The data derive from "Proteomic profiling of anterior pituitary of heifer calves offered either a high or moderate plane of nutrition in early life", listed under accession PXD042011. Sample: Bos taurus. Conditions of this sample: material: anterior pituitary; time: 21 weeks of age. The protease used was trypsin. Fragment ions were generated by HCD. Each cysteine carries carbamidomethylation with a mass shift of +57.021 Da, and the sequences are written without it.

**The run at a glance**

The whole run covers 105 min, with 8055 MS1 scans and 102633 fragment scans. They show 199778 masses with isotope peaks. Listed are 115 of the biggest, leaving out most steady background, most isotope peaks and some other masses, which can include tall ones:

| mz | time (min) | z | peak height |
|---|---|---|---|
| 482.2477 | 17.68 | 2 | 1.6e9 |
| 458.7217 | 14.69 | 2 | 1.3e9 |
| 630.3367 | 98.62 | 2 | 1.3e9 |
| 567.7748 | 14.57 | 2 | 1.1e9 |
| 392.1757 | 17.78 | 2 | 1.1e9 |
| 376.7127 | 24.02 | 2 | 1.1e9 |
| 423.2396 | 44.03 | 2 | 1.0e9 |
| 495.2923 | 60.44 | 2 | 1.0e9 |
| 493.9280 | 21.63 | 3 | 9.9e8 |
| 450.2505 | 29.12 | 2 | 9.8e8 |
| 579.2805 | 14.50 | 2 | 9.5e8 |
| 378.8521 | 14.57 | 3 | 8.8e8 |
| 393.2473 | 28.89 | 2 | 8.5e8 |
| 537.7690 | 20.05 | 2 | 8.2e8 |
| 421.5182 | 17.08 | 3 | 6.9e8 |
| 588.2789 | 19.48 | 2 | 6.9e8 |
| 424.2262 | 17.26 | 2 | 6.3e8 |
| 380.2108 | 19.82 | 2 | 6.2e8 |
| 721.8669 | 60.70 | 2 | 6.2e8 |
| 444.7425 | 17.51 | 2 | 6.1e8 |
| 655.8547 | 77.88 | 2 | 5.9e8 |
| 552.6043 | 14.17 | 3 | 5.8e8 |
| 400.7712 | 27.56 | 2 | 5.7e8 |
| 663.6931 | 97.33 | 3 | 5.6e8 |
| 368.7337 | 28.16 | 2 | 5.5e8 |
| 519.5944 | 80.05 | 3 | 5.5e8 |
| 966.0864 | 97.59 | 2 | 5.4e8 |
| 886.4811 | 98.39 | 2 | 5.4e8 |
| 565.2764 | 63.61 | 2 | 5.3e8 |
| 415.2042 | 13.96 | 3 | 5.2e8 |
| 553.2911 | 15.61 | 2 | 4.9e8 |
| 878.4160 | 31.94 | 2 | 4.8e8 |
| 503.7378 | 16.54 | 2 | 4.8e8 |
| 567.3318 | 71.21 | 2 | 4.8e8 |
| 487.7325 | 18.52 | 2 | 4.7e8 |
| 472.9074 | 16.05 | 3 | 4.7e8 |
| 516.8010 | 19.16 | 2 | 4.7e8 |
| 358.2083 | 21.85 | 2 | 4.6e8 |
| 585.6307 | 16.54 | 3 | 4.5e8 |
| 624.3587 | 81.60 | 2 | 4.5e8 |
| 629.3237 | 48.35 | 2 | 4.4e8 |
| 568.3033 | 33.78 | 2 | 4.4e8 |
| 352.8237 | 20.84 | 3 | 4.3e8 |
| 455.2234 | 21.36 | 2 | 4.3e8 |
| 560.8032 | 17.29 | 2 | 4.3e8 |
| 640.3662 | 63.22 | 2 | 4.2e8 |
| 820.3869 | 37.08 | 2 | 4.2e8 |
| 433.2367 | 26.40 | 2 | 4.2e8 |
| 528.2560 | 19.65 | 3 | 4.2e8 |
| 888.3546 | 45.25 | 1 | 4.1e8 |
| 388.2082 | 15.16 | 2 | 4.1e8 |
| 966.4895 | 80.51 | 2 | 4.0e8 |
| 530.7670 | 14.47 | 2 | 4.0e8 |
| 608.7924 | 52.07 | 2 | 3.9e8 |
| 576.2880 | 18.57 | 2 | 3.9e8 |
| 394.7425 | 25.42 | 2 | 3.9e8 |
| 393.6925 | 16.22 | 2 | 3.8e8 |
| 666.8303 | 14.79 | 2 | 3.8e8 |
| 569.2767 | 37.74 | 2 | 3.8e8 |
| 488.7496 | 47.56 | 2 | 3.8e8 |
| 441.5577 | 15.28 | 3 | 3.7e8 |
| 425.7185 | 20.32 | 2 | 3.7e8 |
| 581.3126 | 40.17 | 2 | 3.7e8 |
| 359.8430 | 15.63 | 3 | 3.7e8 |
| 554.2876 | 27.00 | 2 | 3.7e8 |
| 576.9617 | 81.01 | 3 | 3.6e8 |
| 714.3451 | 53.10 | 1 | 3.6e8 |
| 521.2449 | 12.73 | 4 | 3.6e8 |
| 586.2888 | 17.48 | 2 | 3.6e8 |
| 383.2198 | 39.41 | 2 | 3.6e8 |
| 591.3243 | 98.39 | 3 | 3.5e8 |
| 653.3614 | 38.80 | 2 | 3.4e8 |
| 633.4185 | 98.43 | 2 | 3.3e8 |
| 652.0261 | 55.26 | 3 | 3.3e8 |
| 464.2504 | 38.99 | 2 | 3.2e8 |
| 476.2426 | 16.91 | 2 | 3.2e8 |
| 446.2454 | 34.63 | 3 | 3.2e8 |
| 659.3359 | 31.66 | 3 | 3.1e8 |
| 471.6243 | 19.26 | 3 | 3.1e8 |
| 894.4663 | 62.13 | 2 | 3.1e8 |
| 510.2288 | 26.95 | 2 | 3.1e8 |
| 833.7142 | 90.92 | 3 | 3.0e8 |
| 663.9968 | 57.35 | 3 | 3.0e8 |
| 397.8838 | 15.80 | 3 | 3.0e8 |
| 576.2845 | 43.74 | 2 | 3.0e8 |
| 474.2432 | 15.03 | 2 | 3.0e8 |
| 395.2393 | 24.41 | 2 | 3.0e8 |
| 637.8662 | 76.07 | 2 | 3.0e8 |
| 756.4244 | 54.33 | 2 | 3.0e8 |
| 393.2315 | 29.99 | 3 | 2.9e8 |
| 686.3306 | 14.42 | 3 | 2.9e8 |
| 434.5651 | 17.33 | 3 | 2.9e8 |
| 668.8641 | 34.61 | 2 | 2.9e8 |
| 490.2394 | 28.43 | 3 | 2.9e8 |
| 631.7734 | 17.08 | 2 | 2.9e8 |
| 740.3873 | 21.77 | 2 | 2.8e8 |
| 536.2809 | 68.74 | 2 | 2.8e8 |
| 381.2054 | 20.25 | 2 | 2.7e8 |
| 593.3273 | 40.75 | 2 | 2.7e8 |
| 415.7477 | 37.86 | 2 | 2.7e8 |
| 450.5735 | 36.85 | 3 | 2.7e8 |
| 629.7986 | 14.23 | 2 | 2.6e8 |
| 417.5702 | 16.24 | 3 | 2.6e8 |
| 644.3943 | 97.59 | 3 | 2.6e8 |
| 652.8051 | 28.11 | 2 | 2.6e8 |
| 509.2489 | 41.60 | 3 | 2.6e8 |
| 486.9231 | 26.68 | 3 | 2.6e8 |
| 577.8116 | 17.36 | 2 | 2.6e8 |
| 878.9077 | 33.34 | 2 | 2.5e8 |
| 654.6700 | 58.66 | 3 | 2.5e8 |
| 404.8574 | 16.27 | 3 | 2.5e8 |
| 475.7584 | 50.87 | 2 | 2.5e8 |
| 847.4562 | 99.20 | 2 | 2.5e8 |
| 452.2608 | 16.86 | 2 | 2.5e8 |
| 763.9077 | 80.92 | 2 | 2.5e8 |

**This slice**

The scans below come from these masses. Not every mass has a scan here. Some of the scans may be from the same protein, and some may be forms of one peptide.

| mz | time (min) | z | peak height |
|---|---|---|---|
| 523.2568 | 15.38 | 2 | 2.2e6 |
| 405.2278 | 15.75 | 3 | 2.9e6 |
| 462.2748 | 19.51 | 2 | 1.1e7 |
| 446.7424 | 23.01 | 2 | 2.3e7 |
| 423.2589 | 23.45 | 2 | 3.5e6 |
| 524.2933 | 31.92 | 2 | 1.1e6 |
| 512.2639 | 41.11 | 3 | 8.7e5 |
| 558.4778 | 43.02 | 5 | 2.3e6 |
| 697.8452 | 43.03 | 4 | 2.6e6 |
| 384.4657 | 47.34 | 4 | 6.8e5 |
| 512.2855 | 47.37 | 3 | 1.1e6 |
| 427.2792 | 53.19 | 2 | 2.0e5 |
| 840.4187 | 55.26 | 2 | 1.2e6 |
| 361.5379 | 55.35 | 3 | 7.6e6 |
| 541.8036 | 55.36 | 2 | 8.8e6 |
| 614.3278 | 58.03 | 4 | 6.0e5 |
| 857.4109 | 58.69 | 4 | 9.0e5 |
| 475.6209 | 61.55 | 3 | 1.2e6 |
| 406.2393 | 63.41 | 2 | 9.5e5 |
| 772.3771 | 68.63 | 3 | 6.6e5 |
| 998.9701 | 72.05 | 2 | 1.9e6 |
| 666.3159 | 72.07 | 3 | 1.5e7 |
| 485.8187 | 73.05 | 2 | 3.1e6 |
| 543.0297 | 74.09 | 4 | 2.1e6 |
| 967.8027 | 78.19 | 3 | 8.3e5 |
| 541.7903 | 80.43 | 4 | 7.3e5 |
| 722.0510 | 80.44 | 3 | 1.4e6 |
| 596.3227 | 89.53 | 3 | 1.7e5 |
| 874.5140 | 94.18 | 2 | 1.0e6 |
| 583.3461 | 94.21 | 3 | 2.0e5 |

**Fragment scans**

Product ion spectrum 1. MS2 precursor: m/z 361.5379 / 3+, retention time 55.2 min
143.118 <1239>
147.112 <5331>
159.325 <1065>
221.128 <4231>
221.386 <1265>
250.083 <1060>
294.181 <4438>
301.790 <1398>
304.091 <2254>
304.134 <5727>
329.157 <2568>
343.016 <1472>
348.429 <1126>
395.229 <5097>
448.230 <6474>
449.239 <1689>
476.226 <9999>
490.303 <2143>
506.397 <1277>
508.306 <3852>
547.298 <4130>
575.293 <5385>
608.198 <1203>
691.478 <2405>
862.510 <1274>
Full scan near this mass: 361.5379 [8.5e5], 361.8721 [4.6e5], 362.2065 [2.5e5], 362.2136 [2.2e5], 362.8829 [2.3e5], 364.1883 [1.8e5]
Sequences that fit:
1) DRGFVLTFK, probability 99%
Fragment ions: y1 = 147.112; y2 = 294.181; b3 = 329.157; y3 = 395.229; a4 = 448.230; b4 = 476.226; y4-H2O = 490.303; a5 = 547.298; b5 = 575.293

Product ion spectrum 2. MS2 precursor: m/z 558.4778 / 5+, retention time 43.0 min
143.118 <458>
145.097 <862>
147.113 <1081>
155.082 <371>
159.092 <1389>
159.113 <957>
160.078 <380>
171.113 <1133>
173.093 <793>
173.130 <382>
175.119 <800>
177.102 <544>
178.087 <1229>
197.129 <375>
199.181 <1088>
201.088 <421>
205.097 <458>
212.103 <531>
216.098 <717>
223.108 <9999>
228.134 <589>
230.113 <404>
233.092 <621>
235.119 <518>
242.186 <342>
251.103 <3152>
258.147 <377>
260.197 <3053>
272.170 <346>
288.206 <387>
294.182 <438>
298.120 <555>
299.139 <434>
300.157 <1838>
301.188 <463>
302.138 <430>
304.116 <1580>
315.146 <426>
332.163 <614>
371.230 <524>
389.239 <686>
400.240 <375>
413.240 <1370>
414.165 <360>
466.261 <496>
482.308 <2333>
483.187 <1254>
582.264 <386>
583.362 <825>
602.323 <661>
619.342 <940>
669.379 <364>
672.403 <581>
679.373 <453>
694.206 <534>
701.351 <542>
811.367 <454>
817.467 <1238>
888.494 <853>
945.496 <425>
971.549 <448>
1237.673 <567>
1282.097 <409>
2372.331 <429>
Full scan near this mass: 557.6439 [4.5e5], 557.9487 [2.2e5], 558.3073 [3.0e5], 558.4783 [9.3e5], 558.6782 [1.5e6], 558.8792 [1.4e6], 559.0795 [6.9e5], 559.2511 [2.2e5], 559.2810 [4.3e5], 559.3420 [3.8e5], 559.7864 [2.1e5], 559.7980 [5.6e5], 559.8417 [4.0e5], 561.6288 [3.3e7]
Sequences that fit:
1) SYYSVQTAEWQAHPVHSPHTPLPR, probability 90%
Fragment ions: internal-TA-CO = 145.097; internal-TA-H2O = 155.082; immonium W = 159.092; internal-TA = 173.093; y1 = 175.119; internal-PV = 197.129; internal-AE = 201.088; internal-QT-H2O = 212.103; a2 = 223.108; internal-VQ = 228.134; internal-QT = 230.113; b2-H2O = 233.092; internal-HP = 235.119; b2 = 251.103; y2 = 272.170; internal-WQ = 315.146; b3 = 414.165; y4 = 482.308; b4-H2O = 483.187; y5 = 583.362; y11²⁺ = 619.342; b7-H2O = 811.367; y7 = 817.467; y11 = 1237.673

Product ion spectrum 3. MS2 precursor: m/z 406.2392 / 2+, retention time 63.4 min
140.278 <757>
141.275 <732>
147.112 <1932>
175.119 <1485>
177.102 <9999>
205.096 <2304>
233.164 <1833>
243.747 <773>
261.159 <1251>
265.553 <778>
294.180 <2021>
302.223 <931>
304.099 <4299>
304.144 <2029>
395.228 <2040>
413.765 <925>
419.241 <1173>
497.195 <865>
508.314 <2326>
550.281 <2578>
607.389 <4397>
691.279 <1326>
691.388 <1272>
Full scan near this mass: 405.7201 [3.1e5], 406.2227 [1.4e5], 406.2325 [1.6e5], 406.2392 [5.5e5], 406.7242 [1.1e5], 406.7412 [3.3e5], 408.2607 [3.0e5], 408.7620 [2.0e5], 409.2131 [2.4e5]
Compared with scan 1, the neutral mass is about 271.13 Da lighter. The peaks in common include that scan's y1, y2 and y3. Moved by the same mass: scan 1's b4 to 205.096 (b2 here).
Sequences that fit:
1) GFVLTFK, probability 99%
Fragment ions: y1 = 147.112; a2 = 177.102; b2 = 205.096; y2 = 294.180; y3 = 395.228; y4 = 508.314; y5 = 607.389

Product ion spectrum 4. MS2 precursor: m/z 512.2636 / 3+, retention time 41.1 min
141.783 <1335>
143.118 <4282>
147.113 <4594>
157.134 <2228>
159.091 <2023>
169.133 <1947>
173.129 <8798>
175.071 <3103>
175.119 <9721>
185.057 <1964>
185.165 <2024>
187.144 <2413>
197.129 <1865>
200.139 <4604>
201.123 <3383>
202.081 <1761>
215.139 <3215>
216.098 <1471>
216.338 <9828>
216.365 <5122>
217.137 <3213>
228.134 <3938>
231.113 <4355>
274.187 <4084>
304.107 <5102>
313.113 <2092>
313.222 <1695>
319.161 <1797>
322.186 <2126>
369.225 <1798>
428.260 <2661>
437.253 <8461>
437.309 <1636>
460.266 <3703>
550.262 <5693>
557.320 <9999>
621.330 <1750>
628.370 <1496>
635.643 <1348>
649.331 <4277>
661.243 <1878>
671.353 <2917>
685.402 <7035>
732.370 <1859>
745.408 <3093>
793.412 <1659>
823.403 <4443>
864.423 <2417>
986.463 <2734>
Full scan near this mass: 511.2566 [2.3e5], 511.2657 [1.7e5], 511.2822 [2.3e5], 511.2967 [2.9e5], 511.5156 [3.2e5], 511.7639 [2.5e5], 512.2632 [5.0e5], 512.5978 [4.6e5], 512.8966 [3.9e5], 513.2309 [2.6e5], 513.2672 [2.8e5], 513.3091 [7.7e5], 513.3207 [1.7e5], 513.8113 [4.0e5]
Sequences that fit:
1) REYTVTNNPWVR, probability 99%
Fragment ions: immonium W = 159.091; y1 = 175.119; y2 = 274.187; y3 = 460.266; b4 = 550.262; y4 = 557.320; b5 = 649.331; b6-H2O = 732.370; b7 = 864.423

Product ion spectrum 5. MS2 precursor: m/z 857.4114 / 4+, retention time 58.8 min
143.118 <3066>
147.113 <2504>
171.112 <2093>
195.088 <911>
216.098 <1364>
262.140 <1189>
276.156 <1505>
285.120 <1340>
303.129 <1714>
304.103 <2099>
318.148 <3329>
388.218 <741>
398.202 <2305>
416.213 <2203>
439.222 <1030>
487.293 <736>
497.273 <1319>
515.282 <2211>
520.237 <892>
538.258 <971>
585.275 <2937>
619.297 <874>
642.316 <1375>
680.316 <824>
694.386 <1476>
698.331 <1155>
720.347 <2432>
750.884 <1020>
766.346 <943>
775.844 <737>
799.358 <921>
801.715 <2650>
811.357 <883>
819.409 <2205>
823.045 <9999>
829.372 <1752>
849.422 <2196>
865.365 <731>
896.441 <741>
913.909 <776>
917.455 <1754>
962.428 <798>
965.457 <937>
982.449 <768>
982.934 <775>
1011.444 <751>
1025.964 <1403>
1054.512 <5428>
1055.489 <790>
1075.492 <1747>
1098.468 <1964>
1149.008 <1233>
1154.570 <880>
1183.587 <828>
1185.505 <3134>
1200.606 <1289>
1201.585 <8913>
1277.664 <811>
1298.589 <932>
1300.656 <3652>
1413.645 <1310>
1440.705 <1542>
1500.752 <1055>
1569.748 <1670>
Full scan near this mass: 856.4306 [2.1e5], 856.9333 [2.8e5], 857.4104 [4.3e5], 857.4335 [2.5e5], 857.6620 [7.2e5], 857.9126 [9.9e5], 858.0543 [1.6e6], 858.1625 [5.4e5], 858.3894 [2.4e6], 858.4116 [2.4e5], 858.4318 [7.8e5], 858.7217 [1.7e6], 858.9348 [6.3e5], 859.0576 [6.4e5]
Sequences that fit:
1) HGMALTSMYQNSNIQIHHYPNGIVTVNCAR, probability 90%
Fragment ions: b2 = 195.088; y4 = 520.237; y5 = 619.297; b7-H2O = 680.316; b7 = 698.331; y6 = 720.347; y13²⁺ = 750.884; b14-NH3²⁺ = 766.346; b8-H2O = 811.357; y7 = 819.409; b8 = 829.372; y11-NH3 = 1183.587; y11 = 1200.606; y13 = 1500.752

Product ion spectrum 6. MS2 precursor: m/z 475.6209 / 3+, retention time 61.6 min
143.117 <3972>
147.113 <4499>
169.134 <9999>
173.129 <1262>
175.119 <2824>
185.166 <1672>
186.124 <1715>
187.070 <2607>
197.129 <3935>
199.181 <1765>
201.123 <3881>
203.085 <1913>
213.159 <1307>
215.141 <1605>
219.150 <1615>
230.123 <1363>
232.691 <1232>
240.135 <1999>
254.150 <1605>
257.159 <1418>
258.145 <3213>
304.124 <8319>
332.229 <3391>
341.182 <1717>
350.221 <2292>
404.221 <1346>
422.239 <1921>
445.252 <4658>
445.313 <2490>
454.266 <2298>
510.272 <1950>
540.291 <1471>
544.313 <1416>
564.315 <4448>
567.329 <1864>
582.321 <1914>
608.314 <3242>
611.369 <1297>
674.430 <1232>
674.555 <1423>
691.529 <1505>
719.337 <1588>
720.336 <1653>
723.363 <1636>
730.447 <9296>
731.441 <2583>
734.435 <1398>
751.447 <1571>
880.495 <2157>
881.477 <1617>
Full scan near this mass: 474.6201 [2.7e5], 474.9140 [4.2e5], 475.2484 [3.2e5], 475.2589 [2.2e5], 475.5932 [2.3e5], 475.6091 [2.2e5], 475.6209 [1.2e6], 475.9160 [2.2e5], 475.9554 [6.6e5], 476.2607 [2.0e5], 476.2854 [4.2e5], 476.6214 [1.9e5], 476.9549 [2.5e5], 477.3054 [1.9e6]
Sequences that fit:
1) PVGSLAGIGEVLGKK, probability 99%
Fragment ions: y1 = 147.113; a2 = 169.134; b2 = 197.129; internal-GSL-H2O = 240.135; b3 = 254.150; internal-GSL = 258.145; y3 = 332.229; b4 = 341.182; y4 = 445.313; b5 = 454.266; b7-H2O = 564.315; b7 = 582.321; y7 = 730.447; b10 = 881.477

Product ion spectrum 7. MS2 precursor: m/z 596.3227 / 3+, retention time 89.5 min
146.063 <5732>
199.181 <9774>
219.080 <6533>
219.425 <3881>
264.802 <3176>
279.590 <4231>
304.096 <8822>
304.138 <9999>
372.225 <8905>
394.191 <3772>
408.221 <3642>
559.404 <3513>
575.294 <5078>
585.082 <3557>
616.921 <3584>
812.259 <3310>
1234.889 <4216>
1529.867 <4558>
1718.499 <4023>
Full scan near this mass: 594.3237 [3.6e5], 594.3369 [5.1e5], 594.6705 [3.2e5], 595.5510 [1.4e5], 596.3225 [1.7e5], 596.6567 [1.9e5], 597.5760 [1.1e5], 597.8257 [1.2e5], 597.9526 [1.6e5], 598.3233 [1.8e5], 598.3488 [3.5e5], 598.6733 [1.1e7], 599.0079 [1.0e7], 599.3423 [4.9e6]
Sequences that fit:
1) MSLSPGGTLLAAIHFSGK, probability 60%
2) something else, probability 40%
Fragment ions: b2 = 219.080; y5 = 575.294

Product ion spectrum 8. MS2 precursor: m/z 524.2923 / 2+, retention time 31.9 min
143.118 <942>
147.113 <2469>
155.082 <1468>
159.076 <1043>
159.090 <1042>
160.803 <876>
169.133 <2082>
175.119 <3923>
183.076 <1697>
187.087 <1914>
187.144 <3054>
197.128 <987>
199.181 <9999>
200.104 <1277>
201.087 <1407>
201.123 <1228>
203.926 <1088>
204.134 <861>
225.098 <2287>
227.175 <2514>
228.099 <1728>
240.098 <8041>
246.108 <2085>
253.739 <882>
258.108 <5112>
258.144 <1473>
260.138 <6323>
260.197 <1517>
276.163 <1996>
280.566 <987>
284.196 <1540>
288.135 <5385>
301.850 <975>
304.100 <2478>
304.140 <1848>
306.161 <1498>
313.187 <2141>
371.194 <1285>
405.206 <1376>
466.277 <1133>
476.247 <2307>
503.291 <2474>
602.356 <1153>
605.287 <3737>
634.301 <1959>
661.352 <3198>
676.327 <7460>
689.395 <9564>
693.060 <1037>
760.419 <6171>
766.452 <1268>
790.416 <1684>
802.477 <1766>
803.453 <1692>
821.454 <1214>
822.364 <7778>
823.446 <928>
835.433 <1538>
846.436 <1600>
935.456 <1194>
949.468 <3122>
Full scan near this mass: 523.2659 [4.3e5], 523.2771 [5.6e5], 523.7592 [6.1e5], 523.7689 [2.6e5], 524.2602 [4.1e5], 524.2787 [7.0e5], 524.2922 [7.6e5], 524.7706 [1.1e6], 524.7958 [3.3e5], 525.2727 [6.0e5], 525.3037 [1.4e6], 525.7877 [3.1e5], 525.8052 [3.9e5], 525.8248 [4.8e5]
Sequences that fit:
1) SGTISVNTLR, probability 80%
2) something else, probability 20%
Fragment ions: y1 = 175.119; b3-H2O = 228.099; b3 = 246.108; y4 = 503.291; y5 = 602.356; y6 = 689.395; y7 = 802.477

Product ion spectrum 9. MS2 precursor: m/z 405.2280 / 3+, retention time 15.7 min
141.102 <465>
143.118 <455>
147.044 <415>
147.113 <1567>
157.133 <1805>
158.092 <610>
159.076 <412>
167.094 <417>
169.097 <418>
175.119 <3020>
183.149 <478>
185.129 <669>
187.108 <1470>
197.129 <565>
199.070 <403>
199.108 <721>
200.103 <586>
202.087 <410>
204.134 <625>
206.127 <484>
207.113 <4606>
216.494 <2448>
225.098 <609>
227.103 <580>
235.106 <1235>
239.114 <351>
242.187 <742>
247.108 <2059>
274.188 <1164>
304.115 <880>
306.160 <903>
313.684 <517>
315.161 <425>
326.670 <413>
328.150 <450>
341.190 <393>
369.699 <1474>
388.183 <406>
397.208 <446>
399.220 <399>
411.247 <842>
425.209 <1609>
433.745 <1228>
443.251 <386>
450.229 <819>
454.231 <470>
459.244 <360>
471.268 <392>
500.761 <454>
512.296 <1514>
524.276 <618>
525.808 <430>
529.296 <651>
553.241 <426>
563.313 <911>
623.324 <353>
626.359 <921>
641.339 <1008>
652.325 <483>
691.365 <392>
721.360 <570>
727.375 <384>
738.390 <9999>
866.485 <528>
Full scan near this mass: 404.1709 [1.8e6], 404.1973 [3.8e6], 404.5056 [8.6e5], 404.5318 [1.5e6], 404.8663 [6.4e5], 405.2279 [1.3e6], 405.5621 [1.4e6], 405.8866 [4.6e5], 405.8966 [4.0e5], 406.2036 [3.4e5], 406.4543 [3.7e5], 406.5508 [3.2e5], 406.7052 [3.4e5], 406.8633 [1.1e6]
Sequences that fit:
1) YAIKPETHVR, probability 99%
Fragment ions: internal-AI-CO = 157.133; y1-NH3 = 158.092; y1 = 175.119; internal-AI = 185.129; internal-PE-CO = 199.108; y3²⁺ = 206.127; a2 = 207.113; internal-PE = 227.103; b2 = 235.106; internal-TH = 239.114; internal-IK = 242.187; y2 = 274.188; internal-PET = 328.150; y6²⁺ = 369.699; parent-H2O³⁺ = 399.220; y3 = 411.247; y7²⁺ = 433.745; y4 = 512.296; y9²⁺ = 525.808; y5-H2O = 623.324; y5 = 641.339; y6-NH3 = 721.360; y6 = 738.390; y7 = 866.485

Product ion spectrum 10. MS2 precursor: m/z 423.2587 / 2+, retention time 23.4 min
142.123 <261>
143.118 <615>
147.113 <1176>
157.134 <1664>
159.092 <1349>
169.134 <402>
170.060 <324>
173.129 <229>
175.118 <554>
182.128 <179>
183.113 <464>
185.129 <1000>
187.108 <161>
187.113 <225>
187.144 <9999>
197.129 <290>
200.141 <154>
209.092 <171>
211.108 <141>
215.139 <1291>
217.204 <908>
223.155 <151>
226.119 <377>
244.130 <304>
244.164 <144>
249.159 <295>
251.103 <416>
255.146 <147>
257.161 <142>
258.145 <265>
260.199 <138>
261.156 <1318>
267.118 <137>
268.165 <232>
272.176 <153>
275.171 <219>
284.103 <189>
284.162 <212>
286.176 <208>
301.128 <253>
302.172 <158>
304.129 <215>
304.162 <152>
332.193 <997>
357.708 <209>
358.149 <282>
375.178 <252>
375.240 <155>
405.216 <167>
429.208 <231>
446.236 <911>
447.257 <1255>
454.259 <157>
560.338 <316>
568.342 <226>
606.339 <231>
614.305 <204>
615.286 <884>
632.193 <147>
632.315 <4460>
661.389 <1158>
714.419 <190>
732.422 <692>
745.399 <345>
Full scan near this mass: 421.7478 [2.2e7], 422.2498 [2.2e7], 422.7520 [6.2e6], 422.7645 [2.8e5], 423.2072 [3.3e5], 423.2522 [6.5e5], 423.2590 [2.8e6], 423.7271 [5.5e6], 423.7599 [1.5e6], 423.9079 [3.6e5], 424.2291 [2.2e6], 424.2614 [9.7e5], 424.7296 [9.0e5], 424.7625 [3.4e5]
Sequences that fit:
1) LATISVNK, probability 99%
Fragment ions: y1 = 147.113; a2 = 157.134; b2 = 185.129; y2-NH3 = 244.130; y2 = 261.156; b3-H2O = 268.165; internal-TIS-H2O = 284.162; b3 = 286.176; internal-TIS = 302.172; y7-H2O²⁺ = 357.708; y4 = 447.257; y5 = 560.338; y6 = 661.389; y7-H2O = 714.419; y7 = 732.422

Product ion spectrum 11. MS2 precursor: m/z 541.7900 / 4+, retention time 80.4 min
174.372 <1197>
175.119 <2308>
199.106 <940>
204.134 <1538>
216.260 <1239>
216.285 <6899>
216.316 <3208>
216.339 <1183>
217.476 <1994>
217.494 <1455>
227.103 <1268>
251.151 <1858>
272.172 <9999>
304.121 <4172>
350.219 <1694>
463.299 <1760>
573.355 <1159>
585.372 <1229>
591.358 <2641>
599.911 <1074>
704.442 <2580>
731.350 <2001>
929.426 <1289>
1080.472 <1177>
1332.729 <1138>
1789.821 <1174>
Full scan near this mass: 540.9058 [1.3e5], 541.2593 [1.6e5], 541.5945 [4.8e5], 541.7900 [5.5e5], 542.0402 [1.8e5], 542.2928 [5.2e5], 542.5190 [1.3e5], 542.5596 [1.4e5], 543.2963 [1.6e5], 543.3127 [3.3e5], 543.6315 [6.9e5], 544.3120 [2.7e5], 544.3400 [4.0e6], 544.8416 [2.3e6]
Sequences that fit:
1) IHVLQILGQSFHLTEEDGK, probability 90%
Fragment ions: y2 = 204.134; b2 = 251.151; b3 = 350.219; b4 = 463.299; b5-H2O = 573.355; b5 = 591.358; b6 = 704.442

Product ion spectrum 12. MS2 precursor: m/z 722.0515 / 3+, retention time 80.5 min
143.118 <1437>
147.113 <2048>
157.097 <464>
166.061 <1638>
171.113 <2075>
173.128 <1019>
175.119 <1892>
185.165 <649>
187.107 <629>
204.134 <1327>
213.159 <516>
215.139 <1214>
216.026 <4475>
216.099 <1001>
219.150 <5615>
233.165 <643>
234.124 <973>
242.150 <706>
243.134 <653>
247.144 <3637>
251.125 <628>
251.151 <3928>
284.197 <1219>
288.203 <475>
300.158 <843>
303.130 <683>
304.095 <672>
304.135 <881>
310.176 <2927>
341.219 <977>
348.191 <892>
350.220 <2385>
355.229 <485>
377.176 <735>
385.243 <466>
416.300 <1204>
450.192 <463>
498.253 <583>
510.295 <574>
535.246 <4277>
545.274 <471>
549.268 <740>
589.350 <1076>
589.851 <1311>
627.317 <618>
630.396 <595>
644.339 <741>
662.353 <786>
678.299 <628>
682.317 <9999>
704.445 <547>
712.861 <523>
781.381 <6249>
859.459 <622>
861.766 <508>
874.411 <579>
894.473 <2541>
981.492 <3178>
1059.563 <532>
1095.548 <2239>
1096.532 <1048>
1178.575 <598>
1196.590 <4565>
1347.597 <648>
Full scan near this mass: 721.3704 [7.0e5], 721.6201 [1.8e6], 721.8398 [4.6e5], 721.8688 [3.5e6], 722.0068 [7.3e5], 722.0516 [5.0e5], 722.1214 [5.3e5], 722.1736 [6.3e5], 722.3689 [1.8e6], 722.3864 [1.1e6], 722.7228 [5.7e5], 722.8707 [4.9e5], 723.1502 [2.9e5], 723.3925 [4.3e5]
The same neutral mass as scan 11, at another charge and at about the same time. Recurring here: that scan's b2, b3, b6 and y2.
Sequences that fit:
1) IHVLQILGQSFHLTEEDGK, probability 90%
Fragment ions: y1 = 147.113; y2-NH3 = 187.107; y2 = 204.134; b2 = 251.151; b3 = 350.220; y6 = 678.299; b6 = 704.445
Further peaks fit a co-eluting peptide: VFTNSLVFGTSDR [z=2] - y1 = 175.119; b2 = 247.144; b3 = 348.191; y3 = 377.176; y5 = 535.246; b5 = 549.268; b6 = 662.353; y6 = 682.317; y7 = 781.381; y8 = 894.473; y10 = 1095.548; y11 = 1196.590

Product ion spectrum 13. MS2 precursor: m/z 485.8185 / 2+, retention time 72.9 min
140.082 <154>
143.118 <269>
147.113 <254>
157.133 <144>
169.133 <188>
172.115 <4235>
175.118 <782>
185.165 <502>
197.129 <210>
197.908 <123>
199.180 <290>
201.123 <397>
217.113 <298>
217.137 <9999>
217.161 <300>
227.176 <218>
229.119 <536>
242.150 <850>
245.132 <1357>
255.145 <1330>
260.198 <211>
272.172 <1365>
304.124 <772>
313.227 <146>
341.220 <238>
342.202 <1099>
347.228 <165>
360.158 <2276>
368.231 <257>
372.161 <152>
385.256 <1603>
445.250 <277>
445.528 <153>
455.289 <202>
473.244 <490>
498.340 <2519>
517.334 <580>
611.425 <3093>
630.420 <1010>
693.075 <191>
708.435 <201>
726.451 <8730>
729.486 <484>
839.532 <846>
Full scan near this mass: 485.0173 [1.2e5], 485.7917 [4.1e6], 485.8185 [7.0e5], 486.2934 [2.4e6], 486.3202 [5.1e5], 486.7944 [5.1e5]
Sequences that fit:
1) GALVLGLSLK, probability 90%
Fragment ions: y1 = 147.113; b3 = 242.150; y2 = 260.198; b4 = 341.220; y3 = 347.228; y5 = 517.334; y6 = 630.420; y7 = 729.486
Further peaks fit a co-eluting peptide: MIDLIIPR [z=2] - y1 = 175.118; b2 = 245.132; y2 = 272.172; b3 = 360.158; y3 = 385.256; b4 = 473.244; y4 = 498.340; y5 = 611.425; y6 = 726.451; y7 = 839.532

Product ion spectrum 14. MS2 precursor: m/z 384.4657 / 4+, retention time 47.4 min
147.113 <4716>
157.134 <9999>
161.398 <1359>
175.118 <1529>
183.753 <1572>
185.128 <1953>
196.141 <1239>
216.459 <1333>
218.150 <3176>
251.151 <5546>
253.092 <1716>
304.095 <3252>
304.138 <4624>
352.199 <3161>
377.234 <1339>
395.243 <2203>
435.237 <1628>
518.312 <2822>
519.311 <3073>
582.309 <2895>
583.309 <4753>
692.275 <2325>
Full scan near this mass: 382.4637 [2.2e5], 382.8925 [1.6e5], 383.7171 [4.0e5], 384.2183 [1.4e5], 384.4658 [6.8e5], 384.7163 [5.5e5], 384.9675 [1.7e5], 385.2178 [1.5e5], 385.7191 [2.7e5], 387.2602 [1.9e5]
Sequences that fit:
1) LHTMALDHITAIAK, probability 90%
Fragment ions: y1 = 147.113; y2 = 218.150; b2 = 251.151; b3 = 352.199; y7²⁺ = 377.234

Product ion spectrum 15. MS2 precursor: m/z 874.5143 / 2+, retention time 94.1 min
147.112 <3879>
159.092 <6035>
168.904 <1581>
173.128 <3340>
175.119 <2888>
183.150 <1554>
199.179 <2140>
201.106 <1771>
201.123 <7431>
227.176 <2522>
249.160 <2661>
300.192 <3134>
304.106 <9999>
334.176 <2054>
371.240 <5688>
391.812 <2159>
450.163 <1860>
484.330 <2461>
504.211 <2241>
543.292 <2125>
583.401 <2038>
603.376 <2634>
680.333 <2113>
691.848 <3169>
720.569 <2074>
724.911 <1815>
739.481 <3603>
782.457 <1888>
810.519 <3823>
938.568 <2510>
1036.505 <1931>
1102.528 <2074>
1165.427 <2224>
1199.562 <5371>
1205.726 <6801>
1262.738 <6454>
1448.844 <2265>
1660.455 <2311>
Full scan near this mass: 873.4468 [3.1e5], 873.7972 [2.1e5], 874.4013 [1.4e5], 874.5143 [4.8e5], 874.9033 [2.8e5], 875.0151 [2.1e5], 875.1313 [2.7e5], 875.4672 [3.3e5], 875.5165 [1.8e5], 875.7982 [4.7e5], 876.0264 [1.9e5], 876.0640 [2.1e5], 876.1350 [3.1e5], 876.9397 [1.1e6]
Sequences that fit:
1) SLVWGPGLQAGVVLPVR, probability 99%
Fragment ions: immonium W = 159.092; a2 = 173.128; y1 = 175.119; b2 = 201.123; b3 = 300.192; y3 = 371.240; y4 = 484.330; b5 = 543.292; y5 = 583.401; y12²⁺ = 603.376; y14²⁺ = 724.911; y7 = 739.481; y8 = 810.519; y9 = 938.568; y12 = 1205.726; y13 = 1262.738; y14 = 1448.844

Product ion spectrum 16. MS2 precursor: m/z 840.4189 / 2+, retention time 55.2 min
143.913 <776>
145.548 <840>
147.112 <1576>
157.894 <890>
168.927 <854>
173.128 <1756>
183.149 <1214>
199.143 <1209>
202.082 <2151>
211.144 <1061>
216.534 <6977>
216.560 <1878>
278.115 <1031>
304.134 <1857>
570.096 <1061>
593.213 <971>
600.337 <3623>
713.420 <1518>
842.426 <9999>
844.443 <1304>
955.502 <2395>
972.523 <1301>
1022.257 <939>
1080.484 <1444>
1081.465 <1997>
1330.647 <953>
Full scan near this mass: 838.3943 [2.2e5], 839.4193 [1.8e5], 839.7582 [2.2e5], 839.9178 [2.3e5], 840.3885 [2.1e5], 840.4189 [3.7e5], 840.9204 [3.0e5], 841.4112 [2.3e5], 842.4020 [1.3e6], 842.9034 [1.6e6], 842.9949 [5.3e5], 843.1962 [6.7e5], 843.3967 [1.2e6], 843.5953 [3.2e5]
Sequences that fit:
1) SLYNTEQMLPAEGVK, probability 90%
Fragment ions: y1 = 147.112; a2 = 173.128; y6 = 600.337; y7 = 713.420; y8 = 844.443; y9-NH3 = 955.502; y9 = 972.523; b9 = 1080.484

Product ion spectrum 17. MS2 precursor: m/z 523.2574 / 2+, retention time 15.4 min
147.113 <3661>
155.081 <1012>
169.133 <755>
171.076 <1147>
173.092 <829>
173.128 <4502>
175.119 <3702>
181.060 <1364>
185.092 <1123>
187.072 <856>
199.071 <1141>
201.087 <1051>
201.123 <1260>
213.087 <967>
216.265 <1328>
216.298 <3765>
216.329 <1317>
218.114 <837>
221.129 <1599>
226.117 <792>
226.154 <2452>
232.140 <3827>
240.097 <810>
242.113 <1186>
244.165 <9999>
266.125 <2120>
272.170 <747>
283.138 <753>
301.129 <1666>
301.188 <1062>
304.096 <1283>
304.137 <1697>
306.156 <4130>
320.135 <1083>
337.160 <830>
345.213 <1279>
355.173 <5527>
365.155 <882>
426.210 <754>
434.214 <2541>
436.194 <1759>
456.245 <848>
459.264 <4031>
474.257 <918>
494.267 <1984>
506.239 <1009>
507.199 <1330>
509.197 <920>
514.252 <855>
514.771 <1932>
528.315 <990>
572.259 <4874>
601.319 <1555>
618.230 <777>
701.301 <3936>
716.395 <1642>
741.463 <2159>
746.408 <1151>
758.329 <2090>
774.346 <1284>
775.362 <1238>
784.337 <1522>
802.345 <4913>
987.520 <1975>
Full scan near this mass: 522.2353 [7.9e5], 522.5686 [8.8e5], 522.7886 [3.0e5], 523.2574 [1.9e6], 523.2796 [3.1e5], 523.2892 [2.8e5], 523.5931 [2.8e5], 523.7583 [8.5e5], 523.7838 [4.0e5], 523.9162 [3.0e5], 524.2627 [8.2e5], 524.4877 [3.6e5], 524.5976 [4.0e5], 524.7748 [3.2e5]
Sequences that fit:
1) NRWDETPK, probability 99%
Fragment ions: y1 = 147.113; y2-H2O = 226.154; y2 = 244.165; y3 = 345.213; y4-H2O = 456.245; y4 = 474.257; parent-H2O²⁺ = 514.252; b4 = 572.259; b5 = 701.301; y6-NH3 = 758.329; y6 = 775.362; b6-H2O = 784.337; b6 = 802.345

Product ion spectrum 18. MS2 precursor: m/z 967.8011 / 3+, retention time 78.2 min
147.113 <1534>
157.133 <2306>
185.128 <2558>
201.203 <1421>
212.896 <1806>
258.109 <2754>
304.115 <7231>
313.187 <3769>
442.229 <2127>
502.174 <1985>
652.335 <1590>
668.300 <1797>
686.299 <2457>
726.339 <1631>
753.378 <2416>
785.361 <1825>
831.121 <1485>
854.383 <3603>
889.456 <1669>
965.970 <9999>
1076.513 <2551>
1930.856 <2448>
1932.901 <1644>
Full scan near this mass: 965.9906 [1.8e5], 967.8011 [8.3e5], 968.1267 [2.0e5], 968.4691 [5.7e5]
Sequences that fit:
1) ALQEDEVSVPGSNSADLLHWTTATTMK, probability 90%
Fragment ions: y1 = 147.113; a2 = 157.133; b2 = 185.128; internal-QE = 258.109; b3 = 313.187; b4 = 442.229; internal-QEDE = 502.174; y6 = 652.335; b6 = 686.299; y7 = 753.378; b7 = 785.361; b8-H2O = 854.383; y18²⁺ = 965.970; y9 = 1076.513

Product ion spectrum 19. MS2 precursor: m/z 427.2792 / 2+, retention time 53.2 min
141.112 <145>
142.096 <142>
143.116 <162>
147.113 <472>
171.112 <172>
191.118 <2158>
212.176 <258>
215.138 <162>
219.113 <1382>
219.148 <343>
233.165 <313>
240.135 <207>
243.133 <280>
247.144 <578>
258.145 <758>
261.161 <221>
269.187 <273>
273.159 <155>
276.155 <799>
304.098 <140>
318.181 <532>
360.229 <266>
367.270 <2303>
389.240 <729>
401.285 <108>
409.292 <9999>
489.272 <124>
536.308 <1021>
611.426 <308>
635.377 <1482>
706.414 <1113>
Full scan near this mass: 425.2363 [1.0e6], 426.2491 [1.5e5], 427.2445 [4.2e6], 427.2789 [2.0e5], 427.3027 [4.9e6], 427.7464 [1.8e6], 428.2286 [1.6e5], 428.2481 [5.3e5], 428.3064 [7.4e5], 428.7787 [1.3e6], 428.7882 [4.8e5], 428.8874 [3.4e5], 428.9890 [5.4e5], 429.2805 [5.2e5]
Sequences that fit:
1) LEPIILR, probability 75%
2) something else, probability 25%
Fragment ions: a2 = 215.138; b2 = 243.133; y3 = 401.285; y5 = 611.426
Further peaks fit a co-eluting peptide: FAVFIEK [z=2] - y1 = 147.113; b2 = 219.113; y2 = 276.155; b3 = 318.181; y3 = 389.240; y4 = 536.308; y5 = 635.377; y6 = 706.414

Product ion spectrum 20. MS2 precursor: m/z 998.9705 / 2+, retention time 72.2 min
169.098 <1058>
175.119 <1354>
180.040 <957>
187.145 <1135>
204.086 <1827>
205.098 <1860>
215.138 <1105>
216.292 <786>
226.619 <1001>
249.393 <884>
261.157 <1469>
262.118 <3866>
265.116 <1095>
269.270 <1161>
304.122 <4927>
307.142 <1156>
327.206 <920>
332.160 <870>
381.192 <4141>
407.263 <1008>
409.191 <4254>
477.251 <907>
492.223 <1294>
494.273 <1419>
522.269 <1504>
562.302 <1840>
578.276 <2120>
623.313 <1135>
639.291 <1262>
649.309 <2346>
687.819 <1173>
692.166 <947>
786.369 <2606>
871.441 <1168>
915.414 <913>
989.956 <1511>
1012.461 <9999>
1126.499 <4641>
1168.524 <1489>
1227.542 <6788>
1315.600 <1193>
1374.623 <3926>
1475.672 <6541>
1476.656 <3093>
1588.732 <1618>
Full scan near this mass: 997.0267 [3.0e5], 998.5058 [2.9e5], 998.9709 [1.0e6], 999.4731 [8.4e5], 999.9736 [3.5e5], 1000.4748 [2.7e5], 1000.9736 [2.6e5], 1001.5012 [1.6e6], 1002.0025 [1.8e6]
Sequences that fit:
1) GFGFITFTNPEHASNAMR, probability 99%
Fragment ions: y1 = 175.119; internal-IT-CO = 187.145; b2 = 205.098; internal-IT = 215.138; b3 = 262.118; a4 = 381.192; b4 = 409.191; b5 = 522.269; y5 = 578.276; b6 = 623.313; y6 = 649.309; y12²⁺ = 687.819; y7 = 786.369; b8 = 871.441; y8 = 915.414; parent-H2O²⁺ = 989.956; y9 = 1012.461; y10 = 1126.499; y11 = 1227.542; y12 = 1374.623; y13 = 1475.672; y14 = 1588.732

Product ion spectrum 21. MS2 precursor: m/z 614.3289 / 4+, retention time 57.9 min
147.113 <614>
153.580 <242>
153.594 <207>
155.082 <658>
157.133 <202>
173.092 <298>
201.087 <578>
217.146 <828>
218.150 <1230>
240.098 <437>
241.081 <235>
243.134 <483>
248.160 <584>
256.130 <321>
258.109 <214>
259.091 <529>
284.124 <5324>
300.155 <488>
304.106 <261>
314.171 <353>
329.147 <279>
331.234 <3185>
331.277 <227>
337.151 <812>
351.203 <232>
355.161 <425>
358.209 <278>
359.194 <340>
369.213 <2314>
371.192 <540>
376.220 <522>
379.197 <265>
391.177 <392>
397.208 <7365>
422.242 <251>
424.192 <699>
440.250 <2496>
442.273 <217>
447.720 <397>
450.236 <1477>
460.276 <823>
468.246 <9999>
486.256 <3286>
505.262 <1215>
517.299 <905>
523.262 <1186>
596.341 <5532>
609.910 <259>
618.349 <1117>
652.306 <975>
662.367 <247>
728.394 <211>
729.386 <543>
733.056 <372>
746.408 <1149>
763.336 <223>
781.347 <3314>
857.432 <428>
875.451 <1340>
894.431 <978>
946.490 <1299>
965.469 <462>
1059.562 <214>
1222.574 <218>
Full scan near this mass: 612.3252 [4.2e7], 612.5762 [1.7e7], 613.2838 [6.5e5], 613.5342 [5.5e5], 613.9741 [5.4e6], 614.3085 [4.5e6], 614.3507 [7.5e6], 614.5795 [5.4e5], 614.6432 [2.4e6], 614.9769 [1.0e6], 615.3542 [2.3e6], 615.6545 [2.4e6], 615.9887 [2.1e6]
Sequences that fit: no peptide assigned
Several fragments fit a peptide of similar m/z: HSQAVEELAEQLEQTK [z=3] - y1 = 147.113; y2 = 248.160; y3 = 376.220; b4 = 424.192; y4 = 505.262; b5 = 523.262; y5 = 618.349; b6 = 652.306; y6 = 746.408; b7 = 781.347; y7 = 875.451; b8 = 894.431; y8 = 946.490; b9 = 965.469; y9 = 1059.562; b11 = 1222.574

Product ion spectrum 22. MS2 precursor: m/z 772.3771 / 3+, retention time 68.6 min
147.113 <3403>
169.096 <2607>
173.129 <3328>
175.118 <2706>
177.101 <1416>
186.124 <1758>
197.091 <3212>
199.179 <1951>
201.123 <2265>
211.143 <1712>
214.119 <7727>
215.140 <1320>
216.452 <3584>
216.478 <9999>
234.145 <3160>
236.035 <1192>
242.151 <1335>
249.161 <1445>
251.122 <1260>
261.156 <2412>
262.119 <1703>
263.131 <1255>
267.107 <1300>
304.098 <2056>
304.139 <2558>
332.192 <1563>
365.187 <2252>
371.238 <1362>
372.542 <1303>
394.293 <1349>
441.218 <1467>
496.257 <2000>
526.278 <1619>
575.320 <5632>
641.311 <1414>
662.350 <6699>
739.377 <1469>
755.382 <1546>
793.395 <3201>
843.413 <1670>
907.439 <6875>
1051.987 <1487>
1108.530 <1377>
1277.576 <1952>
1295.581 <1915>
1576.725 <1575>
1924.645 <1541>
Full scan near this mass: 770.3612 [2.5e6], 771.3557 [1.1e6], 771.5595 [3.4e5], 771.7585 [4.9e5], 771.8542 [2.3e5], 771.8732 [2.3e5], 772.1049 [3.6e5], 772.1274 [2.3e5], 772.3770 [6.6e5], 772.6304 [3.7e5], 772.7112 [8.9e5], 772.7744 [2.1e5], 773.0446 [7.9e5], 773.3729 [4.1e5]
Sequences that fit:
1) VNFQIHPEGGESINMSPLMSK, probability 99%
Fragment ions: y1 = 147.113; internal-SI-CO = 173.129; a2 = 186.124; b2-NH3 = 197.091; internal-SI = 201.123; internal-PL = 211.143; b2 = 214.119; y2 = 234.145; internal-QI = 242.151; internal-NF = 262.119; y3 = 365.187; internal-FQIH = 526.278; y5 = 575.320; y6 = 662.350; b6 = 739.377; y7 = 793.395; y8 = 907.439; y20²⁺ = 1108.530; b12-H2O = 1277.576; b12 = 1295.581; y15 = 1576.725

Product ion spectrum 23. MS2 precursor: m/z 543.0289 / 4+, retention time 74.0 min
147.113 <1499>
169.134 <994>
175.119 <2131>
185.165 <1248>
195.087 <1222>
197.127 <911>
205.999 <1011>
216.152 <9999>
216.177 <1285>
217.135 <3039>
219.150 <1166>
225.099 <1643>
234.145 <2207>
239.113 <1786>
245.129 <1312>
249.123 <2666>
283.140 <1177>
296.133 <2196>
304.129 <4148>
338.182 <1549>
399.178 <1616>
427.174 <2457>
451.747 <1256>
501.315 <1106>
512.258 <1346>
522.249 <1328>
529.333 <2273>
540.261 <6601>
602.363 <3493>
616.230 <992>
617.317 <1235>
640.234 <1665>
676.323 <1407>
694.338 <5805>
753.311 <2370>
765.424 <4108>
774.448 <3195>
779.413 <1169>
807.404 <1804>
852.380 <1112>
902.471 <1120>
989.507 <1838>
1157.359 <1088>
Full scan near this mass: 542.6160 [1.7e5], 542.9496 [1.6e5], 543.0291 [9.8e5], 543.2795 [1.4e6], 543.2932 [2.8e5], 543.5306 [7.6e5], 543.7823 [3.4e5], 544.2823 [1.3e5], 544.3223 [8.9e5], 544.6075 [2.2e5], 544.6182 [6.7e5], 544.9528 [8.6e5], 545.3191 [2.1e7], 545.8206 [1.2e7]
Sequences that fit:
1) THGMLPGLEPFSHYTLNVR, probability 99%
Fragment ions: y1 = 175.119; internal-HG = 195.087; internal-ML-CO = 217.135; internal-SH = 225.099; b2 = 239.113; internal-ML = 245.129; b3 = 296.133; a4 = 399.178; b4 = 427.174; y7²⁺ = 451.747; y4 = 501.315; b5-H2O = 522.249; b5 = 540.261; y5 = 602.363; y10²⁺ = 617.317; b7-H2O = 676.323; b7 = 694.338; y6 = 765.424; b8 = 807.404; y7 = 902.471; y8 = 989.507
Further peaks fit a co-eluting peptide: DHADSNIVIMLVGNK [z=3] - y1 = 147.113; b6 = 640.234; b7 = 753.311; y7 = 774.448; b8 = 852.380

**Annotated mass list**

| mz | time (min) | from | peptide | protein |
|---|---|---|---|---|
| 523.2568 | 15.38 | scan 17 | NRWDETPK | SF3B1 |
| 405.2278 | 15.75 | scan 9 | YAIKPETHVR | NBAS |
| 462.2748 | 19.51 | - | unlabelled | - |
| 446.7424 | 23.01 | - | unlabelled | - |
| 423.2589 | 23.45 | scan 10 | LATISVNK | PCYOX1L |
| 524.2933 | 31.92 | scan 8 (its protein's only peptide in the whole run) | SGTISVNTLR (uncertain) | NRXN1, if the peptide is right (rests on one peptide) |
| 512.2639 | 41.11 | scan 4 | REYTVTNNPWVR | NBAS |
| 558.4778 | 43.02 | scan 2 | SYYSVQTAEWQAHPVHSPHTPLPR | PCYOX1L |
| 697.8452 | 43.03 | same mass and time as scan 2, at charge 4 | SYYSVQTAEWQAHPVHSPHTPLPR | PCYOX1L |
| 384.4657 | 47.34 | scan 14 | LHTMALDHITAIAK | NBAS |
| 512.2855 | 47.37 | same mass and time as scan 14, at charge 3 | LHTMALDHITAIAK | NBAS |
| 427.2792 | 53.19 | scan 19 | LEPIILR (uncertain) | NRCAM, if the peptide is right |
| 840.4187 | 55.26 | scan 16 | SLYNTEQMLPAEGVK | NBAS |
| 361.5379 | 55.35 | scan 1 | DRGFVLTFK | DDOST |
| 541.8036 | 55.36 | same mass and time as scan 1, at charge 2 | DRGFVLTFK | DDOST |
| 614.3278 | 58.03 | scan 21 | unlabelled | - |
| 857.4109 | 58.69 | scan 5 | HGMALTSMYQNSNIQIHHYPNGIVTVNCAR | TGFBI |
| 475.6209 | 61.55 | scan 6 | PVGSLAGIGEVLGKK | BANF1 |
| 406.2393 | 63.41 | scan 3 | GFVLTFK | DDOST |
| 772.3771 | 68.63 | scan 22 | VNFQIHPEGGESINMSPLMSK | NBAS |
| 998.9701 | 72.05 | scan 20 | GFGFITFTNPEHASNAMR | RBM3 |
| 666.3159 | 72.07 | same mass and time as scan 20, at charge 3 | GFGFITFTNPEHASNAMR | RBM3 |
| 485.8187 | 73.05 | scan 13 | GALVLGLSLK | GYG1 |
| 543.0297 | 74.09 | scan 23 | THGMLPGLEPFSHYTLNVR | NRCAM |
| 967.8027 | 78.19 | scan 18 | ALQEDEVSVPGSNSADLLHWTTATTMK | NBAS |
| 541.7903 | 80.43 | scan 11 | IHVLQILGQSFHLTEEDGK | NBAS |
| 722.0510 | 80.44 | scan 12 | IHVLQILGQSFHLTEEDGK | NBAS |
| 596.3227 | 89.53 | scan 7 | MSLSPGGTLLAAIHFSGK (uncertain) | NBAS, if the peptide is right |
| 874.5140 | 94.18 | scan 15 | SLVWGPGLQAGVVLPVR | POGLUT3 |
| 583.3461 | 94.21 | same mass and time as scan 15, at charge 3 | SLVWGPGLQAGVVLPVR | POGLUT3 |

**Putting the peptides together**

- Scans 1 and 3: 2 peptides of Dolichyl-diphosphooligosaccharide--protein glycosyltransferase 48 kDa subunit (DDOST, A6QPY0). These scans cover residues 52-60 of its 439 residues.
- Scans 2 and 10: 2 peptides of Prenylcysteine oxidase 1-like (PCYOX1L, Q0P5H1). These scans cover residues 66-73 and 411-434 of its 492 residues.
- Scans 4, 9, 11, 12, 14, 16, 18 and 22: 7 peptides of NBAS subunit of NRZ tethering complex (NBAS, A0A3Q1MF39). These scans cover residues 1146-1193, 1555-1564, 1885-1903, 1966-1977, 2004-2018 and 2045-2058 of its 2149 residues. Scan 7 may belong here too.